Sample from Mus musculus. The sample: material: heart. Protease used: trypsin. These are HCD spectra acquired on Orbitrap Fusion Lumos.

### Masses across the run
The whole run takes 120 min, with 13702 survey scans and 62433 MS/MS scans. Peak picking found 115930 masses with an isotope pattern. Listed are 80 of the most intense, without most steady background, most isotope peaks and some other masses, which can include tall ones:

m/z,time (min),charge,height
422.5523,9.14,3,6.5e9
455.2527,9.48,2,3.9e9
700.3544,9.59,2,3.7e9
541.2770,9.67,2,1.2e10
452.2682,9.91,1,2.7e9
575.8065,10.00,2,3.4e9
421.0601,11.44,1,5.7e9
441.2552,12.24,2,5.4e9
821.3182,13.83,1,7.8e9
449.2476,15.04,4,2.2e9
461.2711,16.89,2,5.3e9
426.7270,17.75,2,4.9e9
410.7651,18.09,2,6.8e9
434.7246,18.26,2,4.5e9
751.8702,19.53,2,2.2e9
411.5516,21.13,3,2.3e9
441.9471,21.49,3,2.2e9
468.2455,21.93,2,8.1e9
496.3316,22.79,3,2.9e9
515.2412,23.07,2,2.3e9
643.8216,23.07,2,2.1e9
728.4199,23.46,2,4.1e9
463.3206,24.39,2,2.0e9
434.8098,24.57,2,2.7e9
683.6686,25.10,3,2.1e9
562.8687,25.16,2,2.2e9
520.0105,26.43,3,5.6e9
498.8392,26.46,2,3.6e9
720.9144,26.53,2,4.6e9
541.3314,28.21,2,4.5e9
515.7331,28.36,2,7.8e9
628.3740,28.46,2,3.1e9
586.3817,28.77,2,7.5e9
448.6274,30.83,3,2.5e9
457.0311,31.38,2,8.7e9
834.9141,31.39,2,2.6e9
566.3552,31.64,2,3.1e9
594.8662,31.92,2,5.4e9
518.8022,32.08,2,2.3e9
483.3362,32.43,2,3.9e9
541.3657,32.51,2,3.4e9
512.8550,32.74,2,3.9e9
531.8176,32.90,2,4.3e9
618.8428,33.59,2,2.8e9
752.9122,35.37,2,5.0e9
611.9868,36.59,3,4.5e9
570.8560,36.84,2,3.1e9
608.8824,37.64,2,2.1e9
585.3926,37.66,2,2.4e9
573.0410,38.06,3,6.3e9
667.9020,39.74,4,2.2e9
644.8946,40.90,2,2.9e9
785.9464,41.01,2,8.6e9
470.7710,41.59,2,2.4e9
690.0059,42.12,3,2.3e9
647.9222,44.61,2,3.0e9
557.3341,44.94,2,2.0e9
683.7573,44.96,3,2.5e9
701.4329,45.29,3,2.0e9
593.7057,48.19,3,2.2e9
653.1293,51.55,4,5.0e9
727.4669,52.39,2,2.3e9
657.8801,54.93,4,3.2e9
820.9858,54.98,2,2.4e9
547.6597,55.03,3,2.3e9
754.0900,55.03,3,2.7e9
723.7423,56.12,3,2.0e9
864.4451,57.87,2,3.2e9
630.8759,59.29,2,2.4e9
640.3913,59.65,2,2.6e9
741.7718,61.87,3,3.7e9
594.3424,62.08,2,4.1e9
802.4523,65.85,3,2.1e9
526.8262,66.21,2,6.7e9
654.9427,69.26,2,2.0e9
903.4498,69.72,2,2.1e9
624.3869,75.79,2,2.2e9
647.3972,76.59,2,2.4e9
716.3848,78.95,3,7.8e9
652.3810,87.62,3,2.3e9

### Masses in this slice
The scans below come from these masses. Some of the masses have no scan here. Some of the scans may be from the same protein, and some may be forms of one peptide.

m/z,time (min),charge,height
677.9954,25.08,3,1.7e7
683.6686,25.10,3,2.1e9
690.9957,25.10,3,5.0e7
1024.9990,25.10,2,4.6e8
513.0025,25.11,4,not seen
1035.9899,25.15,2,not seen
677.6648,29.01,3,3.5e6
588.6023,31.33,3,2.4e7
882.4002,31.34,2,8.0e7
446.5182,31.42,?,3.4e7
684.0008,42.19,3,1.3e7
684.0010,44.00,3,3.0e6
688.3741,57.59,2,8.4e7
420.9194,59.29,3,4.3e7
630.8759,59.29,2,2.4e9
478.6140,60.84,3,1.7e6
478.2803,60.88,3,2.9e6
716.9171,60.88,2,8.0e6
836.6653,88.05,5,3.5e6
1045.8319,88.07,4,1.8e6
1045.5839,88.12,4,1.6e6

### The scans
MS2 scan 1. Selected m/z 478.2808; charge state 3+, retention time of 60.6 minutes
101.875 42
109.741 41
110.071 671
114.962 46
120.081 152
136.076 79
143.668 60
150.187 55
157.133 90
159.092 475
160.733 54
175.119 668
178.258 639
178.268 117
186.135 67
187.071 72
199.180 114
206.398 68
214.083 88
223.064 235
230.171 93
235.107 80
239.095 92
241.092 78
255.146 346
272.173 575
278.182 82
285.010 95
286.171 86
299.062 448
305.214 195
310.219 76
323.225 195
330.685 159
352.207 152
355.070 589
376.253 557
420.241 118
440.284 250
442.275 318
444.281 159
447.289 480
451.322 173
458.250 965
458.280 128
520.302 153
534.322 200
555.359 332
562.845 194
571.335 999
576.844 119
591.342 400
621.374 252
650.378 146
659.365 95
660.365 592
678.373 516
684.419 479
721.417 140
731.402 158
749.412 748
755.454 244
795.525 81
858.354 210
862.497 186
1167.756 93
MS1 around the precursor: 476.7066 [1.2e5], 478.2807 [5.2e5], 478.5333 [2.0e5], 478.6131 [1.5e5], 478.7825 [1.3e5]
Peak identities:
mz,ion
175.12,y1
272.17,y2
458.25,y3
571.34,y4
286.17,y4^2
684.42,y5
755.45,y6
376.25,b1
447.29,b2
534.32,b3
591.34,b4
678.37,b5
749.41,b6
862.50,b7
255.15,y2-NH3
660.37,b5-H2O
731.40,b6-H2O
650.38,a5
721.42,a6
159.09,imm W
305.21,whole tag
Possible identities:
#1 [+304.2071]-AASGSALLWPR, 0.99
Protein: Isoamyl acetate-hydrolyzing esterase 1 homolog (Iah1, Q9DB29)

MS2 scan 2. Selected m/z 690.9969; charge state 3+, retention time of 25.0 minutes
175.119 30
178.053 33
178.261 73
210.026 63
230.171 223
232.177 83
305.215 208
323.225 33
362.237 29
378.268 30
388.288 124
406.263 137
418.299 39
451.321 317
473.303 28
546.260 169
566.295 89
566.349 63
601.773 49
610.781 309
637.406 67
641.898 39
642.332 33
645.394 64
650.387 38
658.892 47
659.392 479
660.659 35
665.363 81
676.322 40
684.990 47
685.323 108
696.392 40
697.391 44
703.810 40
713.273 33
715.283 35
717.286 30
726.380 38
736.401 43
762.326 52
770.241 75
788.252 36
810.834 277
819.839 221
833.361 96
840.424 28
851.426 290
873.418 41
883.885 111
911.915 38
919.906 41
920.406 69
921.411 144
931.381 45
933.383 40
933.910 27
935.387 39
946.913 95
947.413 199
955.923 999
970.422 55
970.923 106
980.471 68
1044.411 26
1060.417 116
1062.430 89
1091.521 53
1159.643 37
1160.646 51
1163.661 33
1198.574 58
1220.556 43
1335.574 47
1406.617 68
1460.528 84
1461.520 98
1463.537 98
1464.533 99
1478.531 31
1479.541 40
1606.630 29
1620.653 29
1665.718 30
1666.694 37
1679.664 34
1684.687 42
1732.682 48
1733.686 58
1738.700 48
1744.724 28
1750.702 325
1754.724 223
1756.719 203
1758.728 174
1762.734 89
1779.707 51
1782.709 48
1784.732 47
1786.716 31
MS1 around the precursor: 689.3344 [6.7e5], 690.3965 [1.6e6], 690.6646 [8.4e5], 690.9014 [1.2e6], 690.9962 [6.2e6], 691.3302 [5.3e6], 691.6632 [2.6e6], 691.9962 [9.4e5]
Peak identities: -
Possible identities: none found

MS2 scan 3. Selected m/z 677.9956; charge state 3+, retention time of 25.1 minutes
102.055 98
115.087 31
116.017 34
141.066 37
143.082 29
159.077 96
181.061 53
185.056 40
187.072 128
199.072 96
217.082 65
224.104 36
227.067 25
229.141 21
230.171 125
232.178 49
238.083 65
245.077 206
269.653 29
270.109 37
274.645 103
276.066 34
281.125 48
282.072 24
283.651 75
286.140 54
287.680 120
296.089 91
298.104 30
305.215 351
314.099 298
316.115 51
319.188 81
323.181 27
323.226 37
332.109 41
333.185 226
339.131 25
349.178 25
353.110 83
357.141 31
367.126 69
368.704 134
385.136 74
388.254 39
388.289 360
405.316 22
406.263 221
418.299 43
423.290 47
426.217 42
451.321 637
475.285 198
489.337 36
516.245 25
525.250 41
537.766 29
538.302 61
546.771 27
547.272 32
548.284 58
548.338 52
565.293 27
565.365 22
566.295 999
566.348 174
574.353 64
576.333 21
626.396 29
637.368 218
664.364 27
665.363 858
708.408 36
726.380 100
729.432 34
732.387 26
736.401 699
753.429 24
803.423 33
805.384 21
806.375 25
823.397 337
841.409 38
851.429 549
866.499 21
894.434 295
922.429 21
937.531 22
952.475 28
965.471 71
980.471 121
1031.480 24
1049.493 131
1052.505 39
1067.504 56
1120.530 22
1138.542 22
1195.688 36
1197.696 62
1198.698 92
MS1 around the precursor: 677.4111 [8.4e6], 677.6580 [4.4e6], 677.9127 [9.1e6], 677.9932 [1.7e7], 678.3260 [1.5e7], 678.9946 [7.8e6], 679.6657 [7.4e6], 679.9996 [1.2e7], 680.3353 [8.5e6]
Peak identities:
mz,ion
451.32,y1
566.35,y2
726.38,y3
823.40,y4
894.43,y5
965.47,y6
1052.51,y7
406.26,b1
566.30,b2
665.36,b3
736.40,b4
851.43,b5
980.47,b6
1067.50,b7
1138.54,b8
548.34,y2-H2O
805.38,y4-H2O
806.38,y4-NH3
548.28,b2-H2O
1049.49,b7-H2O
1120.53,b8-H2O
538.30,a2
637.37,a3
708.41,a4
952.48,a6
115.09,internal AA-CO
141.07,internal SA-H2O
143.08,internal AA
159.08,internal SA
187.07,internal AD
199.07,internal ES-H2O
217.08,internal ES
227.07,internal DE-H2O
245.08,internal DE
276.07,internal C[+57.0215]D
286.14,internal VAD
298.10,internal ADE-H2O
314.10,internal DES-H2O
316.12,internal ADE
332.11,internal DES
102.06,imm E
305.22,whole tag
Possible identities:
#1 [+304.2071]-TC[+57.0215]VADESAAN[-17.0265]C[+57.0215]DK[+304.2071], 0.75
#2 something unlisted, 0.25
Protein: Albumin (Alb, P07724), if the peptide is right

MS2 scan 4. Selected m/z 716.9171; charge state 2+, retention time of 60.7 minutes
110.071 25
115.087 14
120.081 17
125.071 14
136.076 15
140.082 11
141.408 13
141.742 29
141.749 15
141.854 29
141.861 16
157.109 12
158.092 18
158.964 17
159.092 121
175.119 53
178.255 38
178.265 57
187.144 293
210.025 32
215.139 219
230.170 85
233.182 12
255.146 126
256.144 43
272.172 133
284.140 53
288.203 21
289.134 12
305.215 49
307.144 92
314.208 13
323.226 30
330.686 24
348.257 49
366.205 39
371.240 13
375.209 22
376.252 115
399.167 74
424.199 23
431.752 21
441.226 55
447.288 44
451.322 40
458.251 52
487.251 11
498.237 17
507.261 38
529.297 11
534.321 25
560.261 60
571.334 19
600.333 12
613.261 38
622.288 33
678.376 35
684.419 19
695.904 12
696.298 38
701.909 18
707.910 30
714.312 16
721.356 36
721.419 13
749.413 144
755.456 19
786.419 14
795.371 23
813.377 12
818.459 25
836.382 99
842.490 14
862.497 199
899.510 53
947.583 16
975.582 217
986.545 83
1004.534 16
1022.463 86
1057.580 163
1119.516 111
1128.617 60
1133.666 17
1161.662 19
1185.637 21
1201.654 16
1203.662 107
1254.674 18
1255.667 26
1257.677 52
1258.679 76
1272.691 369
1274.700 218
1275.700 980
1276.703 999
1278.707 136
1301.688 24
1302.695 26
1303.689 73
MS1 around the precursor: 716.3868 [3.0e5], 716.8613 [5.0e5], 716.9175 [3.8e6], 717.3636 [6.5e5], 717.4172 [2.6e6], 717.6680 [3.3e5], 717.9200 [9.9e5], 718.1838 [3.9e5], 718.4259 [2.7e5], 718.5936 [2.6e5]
The same neutral mass as scan 1, at another charge and at about the same time. The peaks in common include that scan's b6, b7, y1, y2, y3, y4, y5 and y6.
Peak identities:
mz,ion
175.12,y1
272.17,y2
458.25,y3
571.33,y4
684.42,y5
755.46,y6
842.49,y7
899.51,y8
986.55,y9
1057.58,y10
529.30,y10^2
376.25,b1
447.29,b2
534.32,b3
678.38,b5
749.41,b6
862.50,b7
975.58,b8
1161.66,b9
157.11,y1-H2O
158.09,y1-NH3
255.15,y2-NH3
441.23,y3-NH3
348.26,a1
721.42,a6
947.58,a8
1133.67,a9
707.91,p-H2O^2
159.09,imm W
305.22,whole tag
Possible identities:
#1 [+304.2071]-AASGSALLWPR, 0.99
Protein: Isoamyl acetate-hydrolyzing esterase 1 homolog (Iah1, Q9DB29)

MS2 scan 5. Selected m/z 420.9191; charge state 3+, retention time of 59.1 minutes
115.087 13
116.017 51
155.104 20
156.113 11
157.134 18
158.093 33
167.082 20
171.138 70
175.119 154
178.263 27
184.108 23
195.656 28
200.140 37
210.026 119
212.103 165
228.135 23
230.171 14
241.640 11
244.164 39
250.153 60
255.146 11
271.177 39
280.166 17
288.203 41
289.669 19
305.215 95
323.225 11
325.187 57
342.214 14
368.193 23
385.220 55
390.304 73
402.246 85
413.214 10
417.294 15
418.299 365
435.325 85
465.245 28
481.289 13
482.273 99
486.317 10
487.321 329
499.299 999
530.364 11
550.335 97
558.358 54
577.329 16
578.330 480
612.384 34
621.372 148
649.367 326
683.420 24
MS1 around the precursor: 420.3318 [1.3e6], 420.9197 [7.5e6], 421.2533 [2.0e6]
Peak identities:
mz,ion
175.12,y1
288.20,y2
402.25,y3
499.30,y4
250.15,y4^2
612.38,y5
683.42,y6
342.21,y6^2
418.30,b1
578.33,b2
649.37,b3
158.09,y1-NH3
271.18,y2-NH3
385.22,y3-NH3
481.29,y4-H2O
482.27,y4-NH3
241.64,y4-NH3^2
390.30,a1
550.34,a2
621.37,a3
184.11,internal PN-CO
200.14,internal NL-CO
212.10,internal PN
228.14,internal NL
325.19,internal IPN
305.22,whole tag
Possible identities:
#1 [+304.2071]-LC[+57.0215]AIPNLR, 0.99
Protein: Albumin (Alb, P07724)

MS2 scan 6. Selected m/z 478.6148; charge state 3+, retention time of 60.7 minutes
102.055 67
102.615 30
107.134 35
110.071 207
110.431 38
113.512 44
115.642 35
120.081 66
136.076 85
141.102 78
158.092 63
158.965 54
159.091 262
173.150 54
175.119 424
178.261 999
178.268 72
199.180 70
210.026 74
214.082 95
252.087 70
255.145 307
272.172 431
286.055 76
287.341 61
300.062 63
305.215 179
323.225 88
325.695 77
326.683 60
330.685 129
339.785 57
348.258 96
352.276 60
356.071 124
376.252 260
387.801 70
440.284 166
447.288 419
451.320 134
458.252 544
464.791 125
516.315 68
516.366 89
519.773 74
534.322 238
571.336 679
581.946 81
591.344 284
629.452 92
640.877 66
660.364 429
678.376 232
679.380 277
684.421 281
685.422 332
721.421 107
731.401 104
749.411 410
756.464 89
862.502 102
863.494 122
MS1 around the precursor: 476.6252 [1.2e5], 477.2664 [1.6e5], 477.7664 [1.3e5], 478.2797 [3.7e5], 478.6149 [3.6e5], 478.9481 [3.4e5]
Peak identities:
mz,ion
175.12,y1
272.17,y2
458.25,y3
571.34,y4
684.42,y5
376.25,b1
447.29,b2
534.32,b3
591.34,b4
678.38,b5
749.41,b6
862.50,b7
158.09,y1-NH3
255.15,y2-NH3
516.32,b3-H2O
660.36,b5-H2O
731.40,b6-H2O
348.26,a1
721.42,a6
159.09,imm W
305.22,whole tag
679.38,b5 isotope
685.42,y5 isotope
Possible identities:
#1 [+304.2071]-AASGSALLWPR as its M+1 isotope, 0.99
Protein: Isoamyl acetate-hydrolyzing esterase 1 homolog (Iah1, Q9DB29)

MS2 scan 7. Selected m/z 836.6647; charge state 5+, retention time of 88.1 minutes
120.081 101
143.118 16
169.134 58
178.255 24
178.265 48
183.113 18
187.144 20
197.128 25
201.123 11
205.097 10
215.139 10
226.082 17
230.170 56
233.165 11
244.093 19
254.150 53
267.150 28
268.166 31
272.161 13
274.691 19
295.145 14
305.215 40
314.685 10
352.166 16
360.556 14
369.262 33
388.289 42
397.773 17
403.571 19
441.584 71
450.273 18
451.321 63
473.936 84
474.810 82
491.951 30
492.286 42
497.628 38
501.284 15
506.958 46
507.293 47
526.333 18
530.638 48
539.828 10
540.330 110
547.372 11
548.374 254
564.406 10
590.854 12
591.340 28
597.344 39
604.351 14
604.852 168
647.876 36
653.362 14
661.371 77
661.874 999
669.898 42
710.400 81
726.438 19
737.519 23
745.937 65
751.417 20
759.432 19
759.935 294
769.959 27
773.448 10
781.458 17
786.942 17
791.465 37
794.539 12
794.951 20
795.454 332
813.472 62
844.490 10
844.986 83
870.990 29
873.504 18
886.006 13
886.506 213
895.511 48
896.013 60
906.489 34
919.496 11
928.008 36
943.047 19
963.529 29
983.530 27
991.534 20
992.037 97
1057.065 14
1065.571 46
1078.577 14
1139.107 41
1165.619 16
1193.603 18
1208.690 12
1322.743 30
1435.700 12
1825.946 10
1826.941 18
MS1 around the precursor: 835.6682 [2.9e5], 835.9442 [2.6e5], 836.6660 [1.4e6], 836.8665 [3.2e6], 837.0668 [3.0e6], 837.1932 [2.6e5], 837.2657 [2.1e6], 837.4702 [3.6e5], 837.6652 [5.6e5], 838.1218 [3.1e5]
Peak identities:
mz,ion
451.32,y1
548.37,y2
274.69,y2^2
791.47,y4
906.49,y5
669.90,y6^2
726.44,y7^2
769.96,y8^2
813.47,y9^2
870.99,y10^2
928.01,y11^2
963.53,y12^2
992.04,y13^2
1065.57,y14^2
1139.11,y15^2
737.52,b1
369.26,b1^2
794.54,b2
397.77,b2^2
474.81,b4^2
540.33,b5^2
1208.69,b6
604.85,b6^2
1322.74,b7
661.87,b7^2
710.40,b8^2
759.94,b9^2
795.45,b10^2
844.99,b11^2
895.51,b12^2
773.45,y4-H2O
919.50,y11-NH3^2
983.53,y13-NH3^2
1057.07,y14-NH3^2
653.36,b7-NH3^2
751.42,b9-NH3^2
786.94,b10-NH3^2
886.51,b12-H2O^2
943.05,b13-H2O^2
169.13,internal PV-CO
183.11,internal VT-H2O
187.14,internal TI-CO
197.13,internal PV
201.12,internal VT
205.10,internal FG
215.14,internal TI
226.08,internal EN-H2O
244.09,internal EN
254.15,internal AVT-H2O
267.15,internal FF-CO
268.17,internal PVA
272.16,internal AVT
295.15,internal FF
352.17,internal FFG
120.08,imm F
305.22,whole tag
896.01,b12^2 isotope
Possible identities:
#1 [+304.2071]-K[+304.2071]GPGMENPVAVTIFFGANDSSLK[+304.2071]DENPK[+304.2071], 0.99
Protein: Isoamyl acetate-hydrolyzing esterase 1 homolog (Iah1, Q9DB29)

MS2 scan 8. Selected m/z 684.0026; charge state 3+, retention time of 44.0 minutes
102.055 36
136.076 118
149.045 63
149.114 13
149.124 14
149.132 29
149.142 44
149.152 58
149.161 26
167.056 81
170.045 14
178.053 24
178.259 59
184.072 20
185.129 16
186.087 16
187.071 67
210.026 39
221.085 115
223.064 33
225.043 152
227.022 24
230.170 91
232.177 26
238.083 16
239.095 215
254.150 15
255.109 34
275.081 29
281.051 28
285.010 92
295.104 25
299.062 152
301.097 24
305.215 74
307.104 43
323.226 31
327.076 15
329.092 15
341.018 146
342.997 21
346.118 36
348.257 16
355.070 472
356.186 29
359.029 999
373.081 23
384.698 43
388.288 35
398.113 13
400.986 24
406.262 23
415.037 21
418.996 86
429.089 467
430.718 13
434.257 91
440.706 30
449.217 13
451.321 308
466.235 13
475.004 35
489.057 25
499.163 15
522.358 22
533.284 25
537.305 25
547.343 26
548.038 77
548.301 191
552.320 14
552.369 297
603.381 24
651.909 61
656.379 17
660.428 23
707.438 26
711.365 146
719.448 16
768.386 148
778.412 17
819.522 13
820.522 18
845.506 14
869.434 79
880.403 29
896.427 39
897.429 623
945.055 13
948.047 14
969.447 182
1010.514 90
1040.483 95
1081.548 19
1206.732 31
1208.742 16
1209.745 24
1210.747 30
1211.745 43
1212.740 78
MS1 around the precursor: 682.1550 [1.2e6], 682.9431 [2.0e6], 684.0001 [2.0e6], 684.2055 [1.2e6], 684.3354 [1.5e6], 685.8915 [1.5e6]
Peak identities:
mz,ion
451.32,y1
552.37,y2
969.45,y5
1040.48,y6
434.26,b1
548.30,b2
711.37,b3
768.39,b4
897.43,b5
1010.51,b6
1081.55,b7
880.40,b5-NH3
406.26,a1
869.43,a5
329.09,internal AD[-18.0106]C[+57.0215]
102.06,imm E
136.08,imm Y
305.22,whole tag
Possible identities:
#1 [+304.2071]-ENYGELAD[-18.0106]C[+57.0215]C[+57.0215]TK[+304.2071], 0.90
Protein: Albumin (Alb, P07724)

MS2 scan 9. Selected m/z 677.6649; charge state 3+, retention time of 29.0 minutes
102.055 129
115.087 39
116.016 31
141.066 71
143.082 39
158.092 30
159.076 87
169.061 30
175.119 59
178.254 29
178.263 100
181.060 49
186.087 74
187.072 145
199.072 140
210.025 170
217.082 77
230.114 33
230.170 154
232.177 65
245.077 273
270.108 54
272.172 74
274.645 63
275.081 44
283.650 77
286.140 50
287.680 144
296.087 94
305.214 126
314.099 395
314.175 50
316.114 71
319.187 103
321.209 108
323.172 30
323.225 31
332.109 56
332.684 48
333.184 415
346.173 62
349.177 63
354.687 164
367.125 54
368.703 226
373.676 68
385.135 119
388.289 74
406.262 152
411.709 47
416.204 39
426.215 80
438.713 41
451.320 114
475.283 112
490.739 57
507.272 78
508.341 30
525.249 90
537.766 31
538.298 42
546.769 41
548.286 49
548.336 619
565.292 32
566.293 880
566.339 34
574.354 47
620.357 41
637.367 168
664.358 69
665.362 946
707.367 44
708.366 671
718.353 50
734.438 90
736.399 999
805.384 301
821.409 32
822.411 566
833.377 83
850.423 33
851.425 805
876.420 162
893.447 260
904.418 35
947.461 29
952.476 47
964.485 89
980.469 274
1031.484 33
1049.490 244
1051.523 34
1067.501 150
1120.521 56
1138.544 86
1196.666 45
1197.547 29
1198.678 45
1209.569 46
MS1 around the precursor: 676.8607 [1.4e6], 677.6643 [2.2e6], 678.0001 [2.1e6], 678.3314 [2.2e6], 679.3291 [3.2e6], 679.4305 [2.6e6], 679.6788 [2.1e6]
Peak identities:
mz,ion
451.32,y1
548.34,y2
708.37,y3
354.69,y3^2
822.41,y4
411.71,y4^2
893.45,y5
964.49,y6
1051.52,y7
406.26,b1
566.29,b2
665.36,b3
736.40,b4
851.43,b5
980.47,b6
1067.50,b7
1138.54,b8
1209.57,b9
346.17,y3-NH3^2
805.38,y4-NH3
876.42,y5-NH3
438.71,y5-NH3^2
947.46,y6-NH3
548.29,b2-H2O
1049.49,b7-H2O
1120.52,b8-H2O
538.30,a2
637.37,a3
952.48,a6
115.09,internal AA-CO
141.07,internal SA-H2O
143.08,internal AA
158.09,internal AN-CO
159.08,internal SA
186.09,internal AN
187.07,internal AD
199.07,internal ES-H2O
217.08,internal ES
230.11,internal SAA
245.08,internal DE
275.08,internal NC[+57.0215]
286.14,internal VAD
314.10,internal DES-H2O
316.11,internal ADE
332.11,internal DES
102.06,imm E
305.21,whole tag
Possible identities:
#1 [+304.2071]-TC[+57.0215]VADESAANC[+57.0215]D[-18.0106]K[+304.2071], 0.90
Protein: Albumin (Alb, P07724)

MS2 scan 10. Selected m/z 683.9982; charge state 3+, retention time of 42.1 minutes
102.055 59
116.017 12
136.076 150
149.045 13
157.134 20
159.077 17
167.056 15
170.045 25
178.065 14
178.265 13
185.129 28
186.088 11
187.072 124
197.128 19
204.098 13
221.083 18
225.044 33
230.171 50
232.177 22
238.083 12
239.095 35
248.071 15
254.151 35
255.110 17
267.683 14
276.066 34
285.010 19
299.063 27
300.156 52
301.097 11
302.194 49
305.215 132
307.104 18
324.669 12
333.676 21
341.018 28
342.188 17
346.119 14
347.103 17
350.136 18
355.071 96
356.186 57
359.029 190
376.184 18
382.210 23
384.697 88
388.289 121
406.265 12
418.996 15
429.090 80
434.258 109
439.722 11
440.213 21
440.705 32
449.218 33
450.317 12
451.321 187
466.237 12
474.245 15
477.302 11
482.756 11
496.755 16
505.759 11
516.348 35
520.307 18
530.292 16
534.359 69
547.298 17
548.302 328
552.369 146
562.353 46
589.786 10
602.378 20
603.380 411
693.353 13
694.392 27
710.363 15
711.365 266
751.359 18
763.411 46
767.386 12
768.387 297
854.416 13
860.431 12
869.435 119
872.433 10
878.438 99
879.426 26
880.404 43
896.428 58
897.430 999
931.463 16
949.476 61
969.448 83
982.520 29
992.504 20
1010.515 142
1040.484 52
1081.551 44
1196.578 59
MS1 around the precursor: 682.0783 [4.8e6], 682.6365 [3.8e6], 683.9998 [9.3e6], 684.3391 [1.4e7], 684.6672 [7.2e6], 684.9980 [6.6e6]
Same precursor as scan 8, but 2 min earlier. A modification may sit on another residue here, which would move the fragments between the two sites. The peaks in common include that scan's b3, b4, b5, b6, b7, y1, y5 and y6.
Peak identities:
mz,ion
451.32,y1
534.36,y2
267.68,y2^2
694.39,y3
854.42,y4
969.45,y5
1040.48,y6
434.26,b1
548.30,b2
711.37,b3
768.39,b4
897.43,b5
1010.52,b6
1081.55,b7
1196.58,b8
516.35,y2-H2O
530.29,b2-H2O
693.35,b3-H2O
751.36,b4-NH3
879.43,b5-H2O
880.40,b5-NH3
992.50,b6-H2O
406.27,a1
520.31,a2
869.44,a5
982.52,a6
157.13,internal LA-CO
159.08,internal GE-CO
185.13,internal LA
187.07,internal GE
248.07,internal DC[+57.0215]-CO
276.07,internal DC[+57.0215]
300.16,internal GEL
347.10,internal ADC[+57.0215]
350.14,internal YGE
102.06,imm E
136.08,imm Y
305.22,whole tag
Possible identities:
#1 [+304.2071]-ENYGELADC[+57.0215]C[+57.0215]T[-18.0106]K[+304.2071], 0.60
#2 [+304.2071]-ENYGELAD[-18.0106]C[+57.0215]C[+57.0215]TK[+304.2071], 0.30
Protein: Albumin (Alb, P07724)

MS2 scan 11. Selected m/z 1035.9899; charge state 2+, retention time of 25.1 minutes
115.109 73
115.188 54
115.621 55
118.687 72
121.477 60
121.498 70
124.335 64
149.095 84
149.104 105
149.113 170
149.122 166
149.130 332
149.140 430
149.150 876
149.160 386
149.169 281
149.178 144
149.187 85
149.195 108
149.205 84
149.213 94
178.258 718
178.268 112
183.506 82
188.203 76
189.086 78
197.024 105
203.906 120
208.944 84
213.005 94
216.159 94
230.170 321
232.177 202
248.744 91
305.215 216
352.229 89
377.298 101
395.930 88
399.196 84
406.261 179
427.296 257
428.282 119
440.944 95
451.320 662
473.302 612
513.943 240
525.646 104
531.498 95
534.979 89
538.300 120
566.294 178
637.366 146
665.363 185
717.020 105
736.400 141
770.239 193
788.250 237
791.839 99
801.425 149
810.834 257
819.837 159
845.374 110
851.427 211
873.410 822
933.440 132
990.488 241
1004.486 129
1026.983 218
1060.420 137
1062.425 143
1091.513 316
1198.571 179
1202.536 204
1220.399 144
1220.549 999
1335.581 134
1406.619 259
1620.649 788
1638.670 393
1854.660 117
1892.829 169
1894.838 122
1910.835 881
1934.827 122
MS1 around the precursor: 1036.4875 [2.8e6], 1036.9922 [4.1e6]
Relative to scan 9, this peptide measures about 39.99 Da heavier. Recurring here: that scan's b1, b2, b3, b4, b5 and y1. Moved by the same mass: scan 9's y5 to 933.44, y6 to 1004.49, y7 to 1091.51.
Peak identities:
mz,ion
451.32,y1
933.44,y5
1004.49,y6
1091.51,y7
1220.55,y8
1335.58,y9
1406.62,y10
406.26,b1
566.29,b2
665.36,b3
736.40,b4
851.43,b5
1620.65,b12
845.37,y4-NH3
1202.54,y8-H2O
538.30,a2
637.37,a3
1026.98,p-H2O^2
305.22,whole tag
Possible identities:
#1 [+304.2071]-TC[+57.0215]VADESAANC[+57.0215]DK[+304.2071] and a sodium ion in place of a proton (+21.982 Da), position not fixed by the fragments, 0.90
Protein: Albumin (Alb, P07724)

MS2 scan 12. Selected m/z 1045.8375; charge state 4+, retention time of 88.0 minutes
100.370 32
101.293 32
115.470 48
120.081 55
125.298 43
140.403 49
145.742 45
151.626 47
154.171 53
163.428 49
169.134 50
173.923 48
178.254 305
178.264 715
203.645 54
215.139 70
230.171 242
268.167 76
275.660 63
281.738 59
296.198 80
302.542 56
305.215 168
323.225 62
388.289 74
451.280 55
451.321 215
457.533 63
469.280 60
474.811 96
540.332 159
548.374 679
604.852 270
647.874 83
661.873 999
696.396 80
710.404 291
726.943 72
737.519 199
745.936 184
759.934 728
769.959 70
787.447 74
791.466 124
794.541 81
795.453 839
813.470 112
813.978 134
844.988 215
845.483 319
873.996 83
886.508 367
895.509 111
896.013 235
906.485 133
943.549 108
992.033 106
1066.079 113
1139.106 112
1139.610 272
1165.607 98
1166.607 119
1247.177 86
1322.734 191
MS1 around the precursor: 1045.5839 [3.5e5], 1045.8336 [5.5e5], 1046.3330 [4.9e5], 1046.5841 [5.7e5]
Peak identities:
mz,ion
451.32,y1
548.37,y2
791.47,y4
906.49,y5
769.96,y8^2
813.47,y9^2
992.03,y13^2
1139.11,y15^2
737.52,b1
794.54,b2
474.81,b4^2
540.33,b5^2
604.85,b6^2
1322.73,b7
661.87,b7^2
710.40,b8^2
759.93,b9^2
795.45,b10^2
844.99,b11^2
895.51,b12^2
886.51,b12-H2O^2
943.55,b13-NH3^2
215.14,internal TI
268.17,internal PVA
120.08,imm F
305.22,whole tag
813.98,y9^2 isotope
845.48,b11^2 isotope
896.01,b12^2 isotope
1139.61,y15^2 isotope
Possible identities:
#1 [+304.2071]-K[+304.2071]GPGMENPVAVTIFFGANDSSLK[+304.2071]DENPK[+304.2071] as its M+1 isotope, 0.90
Protein: Isoamyl acetate-hydrolyzing esterase 1 homolog (Iah1, Q9DB29)

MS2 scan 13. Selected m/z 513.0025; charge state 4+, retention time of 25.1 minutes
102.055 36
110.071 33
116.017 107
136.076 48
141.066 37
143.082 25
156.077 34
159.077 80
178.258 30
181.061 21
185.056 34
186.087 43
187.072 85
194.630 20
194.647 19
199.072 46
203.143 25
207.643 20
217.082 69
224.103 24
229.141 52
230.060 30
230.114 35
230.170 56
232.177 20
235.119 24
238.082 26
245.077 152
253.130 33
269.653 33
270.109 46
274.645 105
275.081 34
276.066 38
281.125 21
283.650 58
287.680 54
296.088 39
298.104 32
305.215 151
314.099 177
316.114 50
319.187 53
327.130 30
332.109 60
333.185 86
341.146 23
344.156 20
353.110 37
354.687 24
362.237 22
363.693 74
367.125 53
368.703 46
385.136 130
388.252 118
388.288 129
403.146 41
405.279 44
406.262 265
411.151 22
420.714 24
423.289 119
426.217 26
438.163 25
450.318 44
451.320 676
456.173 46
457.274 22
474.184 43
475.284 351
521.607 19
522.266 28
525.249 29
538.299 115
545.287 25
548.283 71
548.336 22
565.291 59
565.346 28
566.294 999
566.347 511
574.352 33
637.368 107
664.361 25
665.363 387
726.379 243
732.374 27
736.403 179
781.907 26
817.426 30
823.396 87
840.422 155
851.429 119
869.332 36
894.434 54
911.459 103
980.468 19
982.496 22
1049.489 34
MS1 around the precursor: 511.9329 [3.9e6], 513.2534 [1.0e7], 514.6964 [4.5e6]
Against scan 9, this peptide measures about 18.01 Da heavier. Shared peaks include that scan's b1, b2, b3, b4, b5, b6 and y1. Shifted by that mass, divided by the ion's charge: that scan's y2 to 566.35, y3 to 726.38, y3^2 to 363.69, y4 to 840.42, y4^2 to 420.71.
Peak identities:
mz,ion
451.32,y1
566.35,y2
726.38,y3
363.69,y3^2
840.42,y4
420.71,y4^2
911.46,y5
982.50,y6
406.26,b1
566.29,b2
665.36,b3
736.40,b4
851.43,b5
980.47,b6
548.34,y2-H2O
354.69,y3-H2O^2
823.40,y4-NH3
894.43,y5-NH3
548.28,b2-H2O
1049.49,b7-H2O
538.30,a2
637.37,a3
141.07,internal SA-H2O
143.08,internal AA
159.08,internal SA
186.09,internal AN
187.07,internal AD
199.07,internal ES-H2O
217.08,internal ES
230.11,internal SAA
245.08,internal DE
275.08,internal NC[+57.0215]
276.07,internal C[+57.0215]D
298.10,internal ADE-H2O
314.10,internal DES-H2O
316.11,internal ADE
332.11,internal DES
344.16,internal SAAN
403.15,internal ADES
102.06,imm E
305.22,whole tag
Possible identities:
#1 [+304.2071]-TC[+57.0215]VADESAANC[+57.0215]DK[+304.2071], 0.99
Protein: Albumin (Alb, P07724)

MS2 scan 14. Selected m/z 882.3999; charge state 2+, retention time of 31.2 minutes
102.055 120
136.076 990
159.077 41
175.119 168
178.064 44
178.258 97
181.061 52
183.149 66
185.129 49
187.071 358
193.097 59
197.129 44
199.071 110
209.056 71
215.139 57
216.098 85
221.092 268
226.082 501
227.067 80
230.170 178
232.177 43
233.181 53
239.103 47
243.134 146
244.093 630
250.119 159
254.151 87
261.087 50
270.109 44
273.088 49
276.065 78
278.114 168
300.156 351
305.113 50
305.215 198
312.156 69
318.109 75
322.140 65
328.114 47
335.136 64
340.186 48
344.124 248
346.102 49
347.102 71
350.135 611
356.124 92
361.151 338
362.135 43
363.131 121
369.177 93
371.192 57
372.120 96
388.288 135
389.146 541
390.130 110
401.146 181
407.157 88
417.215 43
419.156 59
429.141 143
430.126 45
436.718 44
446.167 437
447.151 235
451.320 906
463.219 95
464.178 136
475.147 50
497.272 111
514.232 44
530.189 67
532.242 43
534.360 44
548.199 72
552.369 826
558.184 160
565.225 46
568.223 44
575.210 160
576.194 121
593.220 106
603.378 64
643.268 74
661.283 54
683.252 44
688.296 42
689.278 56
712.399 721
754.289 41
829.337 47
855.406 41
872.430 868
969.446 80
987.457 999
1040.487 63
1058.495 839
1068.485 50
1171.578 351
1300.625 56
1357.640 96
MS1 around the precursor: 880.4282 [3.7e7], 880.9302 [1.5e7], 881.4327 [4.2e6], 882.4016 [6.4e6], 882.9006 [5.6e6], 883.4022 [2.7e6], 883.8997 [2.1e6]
Peak identities:
mz,ion
451.32,y1
552.37,y2
712.40,y3
872.43,y4
987.46,y5
1058.50,y6
1171.58,y7
1300.63,y8
1357.64,y9
244.09,b2
407.16,b3
464.18,b4
593.22,b5
534.36,y2-H2O
855.41,y4-NH3
969.45,y5-H2O
1040.49,y6-H2O
226.08,b2-H2O
227.07,b2-NH3
389.15,b3-H2O
390.13,b3-NH3
446.17,b4-H2O
447.15,b4-NH3
575.21,b5-H2O
576.19,b5-NH3
688.30,b6-H2O
689.28,b6-NH3
102.06,a1
216.10,a2
565.23,a5
159.08,internal GE-CO
185.13,internal LA
187.07,internal GE
193.10,internal YG-CO
215.14,internal EL-CO
221.09,internal YG
243.13,internal EL
250.12,internal NY-CO
276.07,internal DC[+57.0215]
278.11,internal NY
300.16,internal GEL
335.14,internal NYG
347.10,internal ADC[+57.0215]
350.14,internal YGE
371.19,internal GELA
463.22,internal YGEL
136.08,imm Y
305.22,whole tag
Possible identities:
#1 ENYGELADC[+57.0215]C[+57.0215]TK[+304.2071], 0.99
Protein: Albumin (Alb, P07724)

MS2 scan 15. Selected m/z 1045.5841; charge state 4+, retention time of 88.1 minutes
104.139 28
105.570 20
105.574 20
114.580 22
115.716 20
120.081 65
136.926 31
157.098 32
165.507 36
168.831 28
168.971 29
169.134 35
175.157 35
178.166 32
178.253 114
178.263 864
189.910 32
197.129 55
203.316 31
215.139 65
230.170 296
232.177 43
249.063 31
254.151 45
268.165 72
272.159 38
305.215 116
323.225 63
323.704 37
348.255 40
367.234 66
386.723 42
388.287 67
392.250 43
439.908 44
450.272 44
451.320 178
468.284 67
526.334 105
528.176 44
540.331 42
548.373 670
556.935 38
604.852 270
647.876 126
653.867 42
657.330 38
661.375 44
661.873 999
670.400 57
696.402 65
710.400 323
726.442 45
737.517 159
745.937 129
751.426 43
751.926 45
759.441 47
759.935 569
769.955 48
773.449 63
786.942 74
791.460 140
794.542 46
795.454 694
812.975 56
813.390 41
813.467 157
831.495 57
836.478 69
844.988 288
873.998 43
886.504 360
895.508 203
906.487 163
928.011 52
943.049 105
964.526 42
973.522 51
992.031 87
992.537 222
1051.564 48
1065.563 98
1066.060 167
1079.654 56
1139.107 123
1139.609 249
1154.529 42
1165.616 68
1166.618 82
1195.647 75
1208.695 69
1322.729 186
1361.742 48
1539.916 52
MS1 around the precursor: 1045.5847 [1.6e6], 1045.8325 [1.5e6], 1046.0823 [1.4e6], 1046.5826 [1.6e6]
Same neutral mass as scan 7, in a different charge state and at about the same time. Recurring here: that scan's y5, y7^2, y8^2, y9^2, y11^2, y13^2, y14^2 and y15^2.
Peak identities:
mz,ion
451.32,y1
548.37,y2
791.46,y4
906.49,y5
726.44,y7^2
769.96,y8^2
813.47,y9^2
928.01,y11^2
992.03,y13^2
1065.56,y14^2
1139.11,y15^2
1195.65,y16^2
737.52,b1
794.54,b2
1079.65,b5
540.33,b5^2
1208.70,b6
604.85,b6^2
1322.73,b7
661.87,b7^2
710.40,b8^2
759.94,b9^2
795.45,b10^2
844.99,b11^2
895.51,b12^2
773.45,y4-H2O
751.43,b9-NH3^2
786.94,b10-NH3^2
836.48,b11-NH3^2
886.50,b12-H2O^2
943.05,b13-H2O^2
169.13,internal PV-CO
197.13,internal PV
215.14,internal TI
254.15,internal AVT-H2O
268.17,internal PVA
272.16,internal AVT
367.23,internal PVAV
468.28,internal PVAVT
120.08,imm F
305.22,whole tag
751.93,b9-NH3^2 isotope
1066.06,y14^2 isotope
1139.61,y15^2 isotope
Possible identities:
#1 [+304.2071]-K[+304.2071]GPGMENPVAVTIFFGANDSSLK[+304.2071]DENPK[+304.2071], 0.99
Protein: Isoamyl acetate-hydrolyzing esterase 1 homolog (Iah1, Q9DB29)

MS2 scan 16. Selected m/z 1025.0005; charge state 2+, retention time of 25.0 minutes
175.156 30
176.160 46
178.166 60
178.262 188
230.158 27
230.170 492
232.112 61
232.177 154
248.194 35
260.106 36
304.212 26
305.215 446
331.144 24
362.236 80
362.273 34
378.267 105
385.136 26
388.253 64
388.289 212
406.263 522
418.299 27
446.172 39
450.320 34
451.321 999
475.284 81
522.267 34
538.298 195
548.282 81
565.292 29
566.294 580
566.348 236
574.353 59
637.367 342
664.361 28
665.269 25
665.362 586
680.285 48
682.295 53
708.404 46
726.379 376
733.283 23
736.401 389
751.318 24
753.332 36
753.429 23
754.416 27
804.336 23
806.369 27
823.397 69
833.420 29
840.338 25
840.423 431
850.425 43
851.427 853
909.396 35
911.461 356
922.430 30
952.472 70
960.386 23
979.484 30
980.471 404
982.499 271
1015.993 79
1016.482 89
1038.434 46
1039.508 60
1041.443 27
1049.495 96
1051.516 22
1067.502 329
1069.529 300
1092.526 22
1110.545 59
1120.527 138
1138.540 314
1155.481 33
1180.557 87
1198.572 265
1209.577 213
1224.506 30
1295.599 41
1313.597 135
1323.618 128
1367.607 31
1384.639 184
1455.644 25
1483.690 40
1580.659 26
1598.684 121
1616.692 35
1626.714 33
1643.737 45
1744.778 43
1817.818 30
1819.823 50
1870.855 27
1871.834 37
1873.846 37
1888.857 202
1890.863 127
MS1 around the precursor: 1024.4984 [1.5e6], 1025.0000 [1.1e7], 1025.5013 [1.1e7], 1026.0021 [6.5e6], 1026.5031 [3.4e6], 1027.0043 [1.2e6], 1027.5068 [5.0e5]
The same neutral mass as scan 13, at another charge and at about the same time. Recurring here: scan 13's b5, b6, y1, y2, y3, y4, y5 and y6.
Peak identities:
mz,ion
451.32,y1
566.35,y2
726.38,y3
840.42,y4
911.46,y5
982.50,y6
1069.53,y7
1198.57,y8
1313.60,y9
1384.64,y10
1643.74,y12
406.26,b1
566.29,b2
665.36,b3
736.40,b4
851.43,b5
980.47,b6
1067.50,b7
1138.54,b8
1209.58,b9
1323.62,b10
1598.68,b12
823.40,y4-NH3
1051.52,y7-H2O
1180.56,y8-H2O
1295.60,y9-H2O
1367.61,y10-NH3
1626.71,y12-NH3
548.28,b2-H2O
833.42,b5-H2O
1049.50,b7-H2O
1120.53,b8-H2O
1580.66,b12-H2O
378.27,a1
538.30,a2
637.37,a3
708.40,a4
952.47,a6
1039.51,a7
1110.55,a8
1015.99,p-H2O^2
1016.48,p-NH3^2
232.11,internal C[+57.0215]V-CO
260.11,internal C[+57.0215]V
331.14,internal C[+57.0215]VA
446.17,internal C[+57.0215]VAD
305.22,whole tag
Possible identities:
#1 [+304.2071]-TC[+57.0215]VADESAANC[+57.0215]DK[+304.2071], 0.99
Protein: Albumin (Alb, P07724)

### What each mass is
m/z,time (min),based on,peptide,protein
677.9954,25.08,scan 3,[+304.2071]-TC[+57.0215]VADESAAN[-17.0265]C[+57.0215]DK[+304.2071] (uncertain),"Alb, if the peptide is right"
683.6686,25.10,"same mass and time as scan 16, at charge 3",[+304.2071]-TC[+57.0215]VADESAANC[+57.0215]DK[+304.2071],Alb
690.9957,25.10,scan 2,unknown,-
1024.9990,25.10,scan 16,[+304.2071]-TC[+57.0215]VADESAANC[+57.0215]DK[+304.2071],Alb
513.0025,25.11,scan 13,[+304.2071]-TC[+57.0215]VADESAANC[+57.0215]DK[+304.2071],Alb
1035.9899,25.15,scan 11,"[+304.2071]-TC[+57.0215]VADESAANC[+57.0215]DK[+304.2071] and a sodium ion in place of a proton (+21.982 Da), position not fixed by the fragments",Alb
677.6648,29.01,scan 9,[+304.2071]-TC[+57.0215]VADESAANC[+57.0215]D[-18.0106]K[+304.2071],Alb
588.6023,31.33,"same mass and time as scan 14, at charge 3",ENYGELADC[+57.0215]C[+57.0215]TK[+304.2071],Alb
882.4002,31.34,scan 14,ENYGELADC[+57.0215]C[+57.0215]TK[+304.2071],Alb
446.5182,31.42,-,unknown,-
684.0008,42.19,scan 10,[+304.2071]-ENYGELADC[+57.0215]C[+57.0215]T[-18.0106]K[+304.2071] (site uncertain),Alb
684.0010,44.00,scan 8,[+304.2071]-ENYGELAD[-18.0106]C[+57.0215]C[+57.0215]TK[+304.2071],Alb
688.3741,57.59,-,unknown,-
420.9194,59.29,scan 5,[+304.2071]-LC[+57.0215]AIPNLR,Alb
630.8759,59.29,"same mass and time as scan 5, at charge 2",[+304.2071]-LC[+57.0215]AIPNLR,Alb
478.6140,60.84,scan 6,[+304.2071]-AASGSALLWPR as its M+1 isotope,Iah1
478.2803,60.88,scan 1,[+304.2071]-AASGSALLWPR,Iah1
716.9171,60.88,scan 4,[+304.2071]-AASGSALLWPR,Iah1
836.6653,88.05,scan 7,[+304.2071]-K[+304.2071]GPGMENPVAVTIFFGANDSSLK[+304.2071]DENPK[+304.2071],Iah1
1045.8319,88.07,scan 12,[+304.2071]-K[+304.2071]GPGMENPVAVTIFFGANDSSLK[+304.2071]DENPK[+304.2071] as its M+1 isotope,Iah1
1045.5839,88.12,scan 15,[+304.2071]-K[+304.2071]GPGMENPVAVTIFFGANDSSLK[+304.2071]DENPK[+304.2071],Iah1

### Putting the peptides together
- Scans 1, 4, 6, 7, 12 and 15: 2 peptides of Isoamyl acetate-hydrolyzing esterase 1 homolog (Iah1, Q9DB29). These scans cover residues 7-17 and 72-99 of its 249 residues.
- Scans 5, 8, 9, 10, 11, 13, 14 and 16: 3 peptides of Albumin (Alb, P07724). These scans cover residues 76-88 and 98-117 of its 608 residues. Scan 3 may belong here too.